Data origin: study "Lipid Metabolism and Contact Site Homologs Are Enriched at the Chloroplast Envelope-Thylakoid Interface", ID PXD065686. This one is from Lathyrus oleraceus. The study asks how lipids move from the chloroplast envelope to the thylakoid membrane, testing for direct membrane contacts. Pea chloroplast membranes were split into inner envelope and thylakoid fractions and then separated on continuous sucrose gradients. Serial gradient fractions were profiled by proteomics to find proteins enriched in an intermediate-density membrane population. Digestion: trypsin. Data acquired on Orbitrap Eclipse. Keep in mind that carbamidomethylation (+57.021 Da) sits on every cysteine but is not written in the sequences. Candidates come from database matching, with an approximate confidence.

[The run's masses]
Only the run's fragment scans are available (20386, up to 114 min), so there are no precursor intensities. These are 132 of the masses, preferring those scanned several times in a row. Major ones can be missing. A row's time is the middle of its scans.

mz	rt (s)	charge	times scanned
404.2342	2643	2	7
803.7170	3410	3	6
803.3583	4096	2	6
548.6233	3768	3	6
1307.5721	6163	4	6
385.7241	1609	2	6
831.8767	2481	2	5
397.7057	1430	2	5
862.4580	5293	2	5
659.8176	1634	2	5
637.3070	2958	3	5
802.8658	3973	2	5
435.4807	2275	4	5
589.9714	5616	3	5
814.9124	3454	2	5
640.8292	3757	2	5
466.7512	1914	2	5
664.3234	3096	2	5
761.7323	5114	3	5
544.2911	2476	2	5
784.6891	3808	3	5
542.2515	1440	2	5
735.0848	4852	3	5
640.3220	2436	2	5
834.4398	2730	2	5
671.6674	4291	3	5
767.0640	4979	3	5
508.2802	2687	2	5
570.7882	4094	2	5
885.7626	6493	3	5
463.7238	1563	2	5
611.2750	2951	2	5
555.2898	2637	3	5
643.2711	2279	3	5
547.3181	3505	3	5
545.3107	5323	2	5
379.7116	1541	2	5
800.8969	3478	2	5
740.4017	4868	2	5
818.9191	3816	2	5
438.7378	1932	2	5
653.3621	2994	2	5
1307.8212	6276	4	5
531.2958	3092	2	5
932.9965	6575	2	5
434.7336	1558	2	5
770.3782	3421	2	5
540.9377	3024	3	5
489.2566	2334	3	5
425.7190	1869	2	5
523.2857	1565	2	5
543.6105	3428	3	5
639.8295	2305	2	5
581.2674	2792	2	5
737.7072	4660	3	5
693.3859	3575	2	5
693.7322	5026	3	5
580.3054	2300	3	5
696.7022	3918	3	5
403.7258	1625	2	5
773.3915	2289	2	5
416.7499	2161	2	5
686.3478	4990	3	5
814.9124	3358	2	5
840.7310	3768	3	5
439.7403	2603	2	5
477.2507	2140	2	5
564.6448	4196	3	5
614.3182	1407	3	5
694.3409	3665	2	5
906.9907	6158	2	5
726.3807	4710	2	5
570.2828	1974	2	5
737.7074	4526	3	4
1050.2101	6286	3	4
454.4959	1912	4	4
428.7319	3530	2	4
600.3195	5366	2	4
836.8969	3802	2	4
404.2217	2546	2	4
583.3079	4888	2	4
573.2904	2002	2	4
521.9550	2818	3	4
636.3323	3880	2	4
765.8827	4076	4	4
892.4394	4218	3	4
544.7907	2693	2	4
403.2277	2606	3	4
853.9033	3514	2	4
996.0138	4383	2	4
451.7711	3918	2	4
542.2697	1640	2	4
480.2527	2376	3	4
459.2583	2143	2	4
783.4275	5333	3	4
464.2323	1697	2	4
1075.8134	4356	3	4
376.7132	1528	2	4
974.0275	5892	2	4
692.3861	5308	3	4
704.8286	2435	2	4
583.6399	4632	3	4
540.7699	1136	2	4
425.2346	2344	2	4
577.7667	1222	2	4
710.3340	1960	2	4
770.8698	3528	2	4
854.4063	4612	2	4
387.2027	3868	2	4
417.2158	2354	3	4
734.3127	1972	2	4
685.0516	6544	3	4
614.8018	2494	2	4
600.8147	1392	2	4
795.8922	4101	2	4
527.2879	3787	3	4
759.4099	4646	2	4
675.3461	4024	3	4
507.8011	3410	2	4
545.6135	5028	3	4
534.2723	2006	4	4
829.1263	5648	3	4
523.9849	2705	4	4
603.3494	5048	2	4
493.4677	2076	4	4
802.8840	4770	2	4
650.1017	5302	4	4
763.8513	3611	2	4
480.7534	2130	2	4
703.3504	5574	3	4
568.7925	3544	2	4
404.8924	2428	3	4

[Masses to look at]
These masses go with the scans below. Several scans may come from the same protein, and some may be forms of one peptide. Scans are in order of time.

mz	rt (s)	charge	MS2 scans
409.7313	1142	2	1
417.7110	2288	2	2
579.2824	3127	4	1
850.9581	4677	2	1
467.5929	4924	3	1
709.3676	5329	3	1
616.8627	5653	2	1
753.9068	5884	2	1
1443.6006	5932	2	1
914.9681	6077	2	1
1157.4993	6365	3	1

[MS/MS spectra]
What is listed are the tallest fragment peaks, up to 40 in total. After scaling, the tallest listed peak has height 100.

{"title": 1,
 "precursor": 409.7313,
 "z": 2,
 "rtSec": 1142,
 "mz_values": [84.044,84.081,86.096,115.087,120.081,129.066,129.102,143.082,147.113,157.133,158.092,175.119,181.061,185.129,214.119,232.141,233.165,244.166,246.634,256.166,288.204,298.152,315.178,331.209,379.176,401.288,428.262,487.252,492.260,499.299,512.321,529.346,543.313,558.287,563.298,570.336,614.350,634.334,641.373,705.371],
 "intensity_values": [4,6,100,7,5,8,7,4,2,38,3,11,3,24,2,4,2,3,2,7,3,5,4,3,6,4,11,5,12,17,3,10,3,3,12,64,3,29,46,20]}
Sequence: IAAALM[Oxidation]GR
Confidence: almost certain, 99%
Lower-ranked matches: nothing close
Annotated peaks: 86.096 (Imm-L/I) | 570.336 (y6-CH4SO) | 641.373 (y7-CH4SO) | 157.133 (a2) | 634.334 (y6) | 185.129 (b2) | 705.371 (y7) | 499.299 (y5-CH4SO) | 563.298 (y5) | 492.260 (y4) | 428.262 (y4-CH4SO) | 175.119 (y1) | 256.166 (b3) | 115.087 (internal AA-CO) | 379.176 (y3) | 315.178 (y3-CH4SO) | 143.082 (internal AA) | 232.141 (y2) | 158.092 (y1-NH3) | 246.634 (y4^2) | 214.119 (internal AAA)

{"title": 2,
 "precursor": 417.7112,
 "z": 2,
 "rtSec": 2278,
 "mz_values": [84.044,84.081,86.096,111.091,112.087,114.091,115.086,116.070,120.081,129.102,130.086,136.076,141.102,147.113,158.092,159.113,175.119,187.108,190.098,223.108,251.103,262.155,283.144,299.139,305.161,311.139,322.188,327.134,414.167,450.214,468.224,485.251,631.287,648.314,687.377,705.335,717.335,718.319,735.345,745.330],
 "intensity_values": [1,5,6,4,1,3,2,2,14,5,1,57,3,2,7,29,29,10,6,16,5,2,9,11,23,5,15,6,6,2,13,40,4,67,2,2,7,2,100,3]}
Sequence: VTCEGIR
Confidence: less likely, 25%
Lower-ranked matches: VSLGCGNK (less likely, 25%)
Annotated peaks under the best match: 735.345 (y6) | 175.119 (y1) | 717.335 (y6-H2O) | 158.092 (y1-NH3) | 86.096 (Imm-L/I) | 718.319 (y6-NH3) | 112.087 (Imm-R-NH3) | 84.044 (Imm-E-H2O)

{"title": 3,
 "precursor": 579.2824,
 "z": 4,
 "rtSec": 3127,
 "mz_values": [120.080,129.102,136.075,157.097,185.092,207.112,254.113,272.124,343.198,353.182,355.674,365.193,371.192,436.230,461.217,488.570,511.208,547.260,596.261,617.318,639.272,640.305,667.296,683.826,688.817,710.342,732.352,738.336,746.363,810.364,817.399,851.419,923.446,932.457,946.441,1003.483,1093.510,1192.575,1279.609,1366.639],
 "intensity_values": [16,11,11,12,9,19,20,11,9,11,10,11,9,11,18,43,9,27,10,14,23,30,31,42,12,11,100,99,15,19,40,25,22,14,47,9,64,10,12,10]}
Sequence: VQHACAALPSSVFEAERPGCK
Confidence: almost certain, 99%
Lower-ranked matches: nothing close
Annotated peaks: 732.352 (y13^2) | 738.336 (b7) | 1093.510 (y9) | 946.441 (y8) | 488.570 (y13^3) | 683.826 (y12^2) | 817.399 (y7) | 667.296 (b6) | 640.305 (y11^2) | 547.260 (y9^2) | 851.419 (b8) | 254.113 (internal PSS-H2O) | 461.217 (y4) | 120.080 (Imm-F) | 746.363 (y6) | 617.318 (y5) | 157.097 (internal PS-CO) | 1279.609 (y11) | 129.102 (y1-H2O) | 436.230 (b4) | 272.124 (internal PSS) | 365.193 (b3) | 710.342 (a7) | 1192.575 (y10) | 1366.639 (y12) | 596.261 (b5) | 185.092 (internal PS) | 371.192 (internal PSSV)

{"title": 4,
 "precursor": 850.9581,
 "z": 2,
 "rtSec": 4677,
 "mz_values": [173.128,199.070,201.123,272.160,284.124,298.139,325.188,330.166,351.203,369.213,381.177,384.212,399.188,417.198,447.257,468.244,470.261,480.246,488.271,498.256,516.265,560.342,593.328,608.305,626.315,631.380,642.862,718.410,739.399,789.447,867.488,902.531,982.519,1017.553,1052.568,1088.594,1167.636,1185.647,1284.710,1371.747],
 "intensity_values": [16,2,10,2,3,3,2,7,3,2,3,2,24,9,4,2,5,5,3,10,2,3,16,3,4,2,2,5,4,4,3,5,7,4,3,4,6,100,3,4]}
Sequence: SLESVPADLASAIKDGK
Confidence: almost certain, 99%
Lower-ranked matches: nothing close
Annotated peaks: 1185.647 (y12) | 399.188 (b4-H2O) | 173.128 (a2) | 593.328 (y12^2) | 498.256 (b5-H2O) | 201.123 (b2) | 417.198 (b4) | 330.166 (b3) | 1167.636 (y12-H2O) | 718.410 (y7) | 902.531 (y9) | 789.447 (y8) | 1088.594 (y11) | 447.257 (y4) | 1371.747 (y14) | 1017.553 (y10) | 488.271 (a5) | 284.124 (internal PAD) | 560.342 (y5) | 1284.710 (y13) | 272.160 (internal LAS) | 642.862 (y13^2) | 631.380 (y6) | 516.265 (b5) | 468.244 (internal PADLA)

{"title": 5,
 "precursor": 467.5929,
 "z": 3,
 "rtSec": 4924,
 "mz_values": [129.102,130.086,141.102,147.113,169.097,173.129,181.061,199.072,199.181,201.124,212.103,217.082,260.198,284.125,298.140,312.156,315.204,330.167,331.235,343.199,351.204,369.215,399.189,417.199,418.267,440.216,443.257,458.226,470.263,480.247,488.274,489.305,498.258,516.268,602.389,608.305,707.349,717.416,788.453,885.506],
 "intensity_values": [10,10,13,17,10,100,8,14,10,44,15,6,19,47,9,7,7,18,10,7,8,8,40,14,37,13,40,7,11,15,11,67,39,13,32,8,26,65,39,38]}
Compared with scan 4, this peptide measures about 300.14 Da lighter. Shared peaks include scan 4's b2, b3, b4 and b5. Shifted by that mass: that scan's y4 to 147.113 (y1 here), y5 to 260.198 (y2 here), y6 to 331.235 (y3 here), y7 to 418.267 (y4 here), y8 to 489.305 (y5 here).
Sequence: SLESVPADLASAIK
Confidence: almost certain, 99%
Lower-ranked matches: nothing close
Annotated peaks: 173.129 (a2) | 489.305 (y5) | 717.416 (y7) | 284.125 (internal PAD) | 201.124 (b2) | 443.257 (y9^2) | 399.189 (b4-H2O) | 498.258 (b5-H2O) | 788.453 (y8) | 885.506 (y9) | 418.267 (y4) | 602.389 (y6) | 260.198 (y2) | 330.167 (b3) | 147.113 (y1) | 199.072 (internal ES-H2O) | 417.199 (b4) | 516.268 (b5) | 141.102 (internal PA-CO) | 488.274 (a5) | 331.235 (y3) | 129.102 (y1-H2O) | 130.086 (y1-NH3) | 169.097 (internal PA) | 312.156 (b3-H2O) | 343.199 (internal LASA) | 217.082 (internal ES)

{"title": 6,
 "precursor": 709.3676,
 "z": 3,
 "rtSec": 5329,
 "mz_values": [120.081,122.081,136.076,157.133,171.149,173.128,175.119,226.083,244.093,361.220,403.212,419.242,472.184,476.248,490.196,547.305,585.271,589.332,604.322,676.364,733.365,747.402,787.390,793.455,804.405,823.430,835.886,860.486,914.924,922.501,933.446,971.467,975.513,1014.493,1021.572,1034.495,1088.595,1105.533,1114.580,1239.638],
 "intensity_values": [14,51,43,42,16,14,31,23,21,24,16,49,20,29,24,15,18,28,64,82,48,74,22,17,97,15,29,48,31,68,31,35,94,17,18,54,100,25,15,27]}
Sequence: VVGPAGGLAAEVATEAEGQPFR
Confidence: almost certain, 99%
Lower-ranked matches: nothing close
Annotated peaks: 804.405 (y7) | 922.501 (b11) | 604.322 (y5) | 1034.495 (y9) | 419.242 (y3) | 733.365 (y6) | 933.446 (y8) | 175.119 (y1) | 1105.533 (y10) | 1021.572 (b12) | 793.455 (b10) | 171.149 (a2) | 547.305 (y4) | 120.081 (Imm-F)

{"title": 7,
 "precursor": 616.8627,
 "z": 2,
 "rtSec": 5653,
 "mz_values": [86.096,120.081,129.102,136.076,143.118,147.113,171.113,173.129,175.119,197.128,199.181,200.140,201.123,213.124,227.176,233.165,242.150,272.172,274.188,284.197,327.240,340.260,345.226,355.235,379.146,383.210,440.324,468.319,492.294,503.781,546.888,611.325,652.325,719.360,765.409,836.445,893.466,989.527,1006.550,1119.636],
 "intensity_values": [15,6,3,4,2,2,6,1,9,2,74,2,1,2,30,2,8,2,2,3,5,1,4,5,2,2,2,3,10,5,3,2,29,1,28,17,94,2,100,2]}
Sequence: LILGALCFAVR
Confidence: almost certain, 99%
Lower-ranked matches: nothing close
Annotated peaks: 1006.550 (y9) | 893.466 (y8) | 199.181 (a2) | 227.176 (b2) | 652.325 (y5) | 765.409 (y6) | 836.445 (y7) | 86.096 (Imm-L/I) | 492.294 (y4) | 175.119 (y1) | 242.150 (internal LGA) | 120.081 (Imm-F) | 171.113 (internal LG) | 503.781 (y9^2) | 355.235 (internal ILGA) | 345.226 (y3) | 468.319 (b5) | 284.197 (internal ILG) | 143.118 (internal LG-CO) | 1119.636 (y10) | 274.188 (y2) | 989.527 (y9-NH3) | 383.210 (y6^2) | 379.146 (internal CFA) | 440.324 (a5) | 340.260 (b3)

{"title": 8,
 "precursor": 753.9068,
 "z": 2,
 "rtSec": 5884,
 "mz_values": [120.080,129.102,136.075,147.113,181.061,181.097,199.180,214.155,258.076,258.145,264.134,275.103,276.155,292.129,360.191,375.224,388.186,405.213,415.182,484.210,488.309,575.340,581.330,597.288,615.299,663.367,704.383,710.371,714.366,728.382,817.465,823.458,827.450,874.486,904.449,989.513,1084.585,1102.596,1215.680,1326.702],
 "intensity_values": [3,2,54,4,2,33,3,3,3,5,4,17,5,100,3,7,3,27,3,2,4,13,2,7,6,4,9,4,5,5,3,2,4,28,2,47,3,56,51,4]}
Sequence: YQIIN[Deamidated]GLESLVEK
Confidence: almost certain, 99%
Lower-ranked matches: nothing close
Annotated peaks: 292.129 (b2) | 1102.596 (y10) | 136.075 (Imm-Y) | 1215.680 (y11) | 989.513 (y9) | 874.486 (y8) | 405.213 (b3) | 275.103 (b2-NH3) | 575.340 (y5) | 704.383 (y6) | 375.224 (y3) | 276.155 (y2) | 258.145 (y2-H2O) | 488.309 (y4) | 663.367 (y12-H2O^2) | 264.134 (a2) | 147.113 (y1) | 817.465 (y7) | 1084.585 (y10-H2O) | 388.186 (b3-NH3) | 415.182 (internal N[Deamidated]GLE) | 129.102 (y1-H2O)

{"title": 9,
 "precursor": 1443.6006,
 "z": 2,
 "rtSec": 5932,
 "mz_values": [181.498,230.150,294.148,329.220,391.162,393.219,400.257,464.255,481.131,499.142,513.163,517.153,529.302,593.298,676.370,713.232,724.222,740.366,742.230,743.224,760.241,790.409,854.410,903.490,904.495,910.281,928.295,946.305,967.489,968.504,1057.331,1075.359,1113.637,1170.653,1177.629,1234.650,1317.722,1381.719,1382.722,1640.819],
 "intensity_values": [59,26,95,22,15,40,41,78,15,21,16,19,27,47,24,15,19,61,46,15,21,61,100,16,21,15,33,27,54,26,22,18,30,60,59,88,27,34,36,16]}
Sequence: GGDDGDGGEGEEGDEEFGPLLNFEAVM[Oxidation]K
Confidence: almost certain, 99%
Lower-ranked matches: nothing close
Annotated peaks: 854.410 (y7) | 294.148 (y2) | 1234.650 (y11) | 464.255 (y4) | 790.409 (y7-CH4SO) | 740.366 (y6) | 1170.653 (y11-CH4SO) | 1177.629 (y10) | 967.489 (y8) | 593.298 (y5) | 742.230 (b9-H2O) | 400.257 (y4-CH4SO) | 393.219 (y3) | 1382.722 (y12 isotope) | 1381.719 (y12) | 928.295 (b11-H2O) | 1113.637 (y10-CH4SO) | 946.305 (b11) | 1317.722 (y12-CH4SO) | 529.302 (y5-CH4SO) | 230.150 (y2-CH4SO) | 676.370 (y6-CH4SO) | 329.220 (y3-CH4SO) | 1057.331 (b12-H2O) | 499.142 (b6-H2O) | 760.241 (b9) | 517.153 (b6) | 903.490 (y8-CH4SO) | 391.162 (internal NFE)

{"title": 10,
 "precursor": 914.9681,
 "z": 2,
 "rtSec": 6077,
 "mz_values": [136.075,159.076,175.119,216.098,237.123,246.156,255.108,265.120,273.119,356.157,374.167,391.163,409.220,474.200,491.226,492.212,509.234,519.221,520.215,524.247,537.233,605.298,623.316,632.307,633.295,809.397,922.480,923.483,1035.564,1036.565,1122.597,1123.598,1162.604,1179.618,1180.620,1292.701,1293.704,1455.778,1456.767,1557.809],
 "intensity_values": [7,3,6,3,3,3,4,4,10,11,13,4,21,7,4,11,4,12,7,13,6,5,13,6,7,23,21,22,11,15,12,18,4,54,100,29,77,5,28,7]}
Sequence: TGNTYLGSLLWVDYAR
Confidence: almost certain, 99%
Lower-ranked matches: nothing close
Annotated peaks: 1179.618 (y10) | 1292.701 (y11) | 809.397 (y6) | 923.483 (y7 isotope) | 409.220 (y3) | 922.480 (y7) | 524.247 (y4) | 623.316 (y5) | 374.167 (b4) | 519.221 (b5-H2O) | 1122.597 (y9) | 1035.564 (y8) | 356.157 (b4-H2O) | 273.119 (b3) | 633.295 (b6-NH3) | 136.075 (Imm-Y) | 537.233 (b5) | 175.119 (y1) | 632.307 (b6-H2O) | 1455.778 (y12) | 255.108 (b3-H2O) | 509.234 (a5) | 265.120 (internal TY) | 216.098 (internal NT) | 237.123 (internal TY-CO) | 246.156 (y2) | 159.076 (b2)

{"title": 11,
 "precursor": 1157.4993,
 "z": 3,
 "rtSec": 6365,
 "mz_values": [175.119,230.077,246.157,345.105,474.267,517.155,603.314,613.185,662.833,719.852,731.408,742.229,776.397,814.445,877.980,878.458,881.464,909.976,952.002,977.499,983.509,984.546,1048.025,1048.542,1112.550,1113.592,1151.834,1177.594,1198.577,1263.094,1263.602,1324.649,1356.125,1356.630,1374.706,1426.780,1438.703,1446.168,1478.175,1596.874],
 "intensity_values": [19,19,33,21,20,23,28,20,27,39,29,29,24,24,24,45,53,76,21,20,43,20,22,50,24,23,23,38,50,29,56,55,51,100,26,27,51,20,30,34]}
Compared with scan 9, this peptide measures about 584.29 Da heavier. Recurring here: that scan's b6. Moved by the same mass: that scan's y3 to 977.499 (y8 here), y4 to 1048.542 (y9 here), y5 to 1177.594 (y10 here), y6 to 1324.649 (y11 here), y7 to 1438.703 (y12 here).
Sequence: GGDDGDGGEGEEGDEEFGPLLNFEAVM[Oxidation]KEVEAR
Confidence: almost certain, 99%
Lower-ranked matches: nothing close
Annotated peaks: 1356.630 (y24^2 isotope) | 909.976 (y16^2) | 1263.602 (y22^2 isotope) | 1324.649 (y11) | 881.464 (y15^2) | 1438.703 (y12) | 1356.125 (y24^2) | 1048.542 (y9) | 1198.577 (y21^2) | 983.509 (y17^2) | 719.852 (y12^2) | 1177.594 (y10) | 246.157 (y2) | 742.229 (b9-H2O) | 731.408 (y6) | 1263.094 (y22^2) | 603.314 (y5) | 662.833 (y11^2) | 1374.706 (y12-CH4SO) | 1112.550 (y19^2) | 877.980 (y16-CH4SO^2) | 776.397 (y13^2) | 814.445 (y7-CH4SO) | 517.155 (b6) | 1151.834 (p-NH3^3) | 1113.592 (y10-CH4SO) | 1048.025 (y18^2) | 345.105 (b4) | 474.267 (y4) | 984.546 (y9-CH4SO) | 613.185 (b8-H2O) | 977.499 (y8) | 230.077 (b3) | 175.119 (y1)

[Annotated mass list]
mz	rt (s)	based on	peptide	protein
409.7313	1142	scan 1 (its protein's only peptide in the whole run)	IAAALM[Oxidation]GR	Membrane protein YjcL (A0A9D4WGE2) (rests on one peptide)
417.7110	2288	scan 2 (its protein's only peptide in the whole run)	VTCEGIR (only a guess)	Late embryogenesis abundant protein LEA-2 subgroup domain-containing protein (A0A9D5ADH6), if the peptide is right (rests on one peptide)
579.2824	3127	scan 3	VQHACAALPSSVFEAERPGCK	Retention in endoplasmic reticulum protein 1 (A0A9D5ANF8)
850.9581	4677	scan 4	SLESVPADLASAIKDGK	Protein RETICULATA-RELATED 4 (A0A9D4VSL0)
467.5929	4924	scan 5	SLESVPADLASAIK	Protein RETICULATA-RELATED 4 (A0A9D4VSL0)
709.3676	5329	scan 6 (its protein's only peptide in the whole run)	VVGPAGGLAAEVATEAEGQPFR	Protein STRICTOSIDINE SYNTHASE-LIKE 10 (A0A9D4XUP5) (rests on one peptide)
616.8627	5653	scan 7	LILGALCFAVR	Protein RETICULATA-RELATED 4 (A0A9D4VSL0)
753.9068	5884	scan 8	YQIIN[Deamidated]GLESLVEK	Retention in endoplasmic reticulum protein 1 (A0A9D5ANF8)
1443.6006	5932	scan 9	GGDDGDGGEGEEGDEEFGPLLNFEAVM[Oxidation]K	Retention in endoplasmic reticulum protein 1 (A0A9D5ANF8)
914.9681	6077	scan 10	TGNTYLGSLLWVDYAR	Protein RETICULATA-RELATED 4 (A0A9D4VSL0)
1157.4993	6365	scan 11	GGDDGDGGEGEEGDEEFGPLLNFEAVM[Oxidation]KEVEAR	Retention in endoplasmic reticulum protein 1 (A0A9D5ANF8)

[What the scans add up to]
- Scans 3, 8, 9 and 11: 4 peptides of Retention in endoplasmic reticulum protein 1 (KIW84_057145, A0A9D5ANF8). These scans cover residues 90-122, 248-268 and 341-353 of its 393 residues.
- Scans 4, 5, 7 and 10: 4 peptides of Protein RETICULATA-RELATED 4 (KIW84_073881, A0A9D4VSL0). These scans cover residues 114-130 and 351-377 of its 382 residues.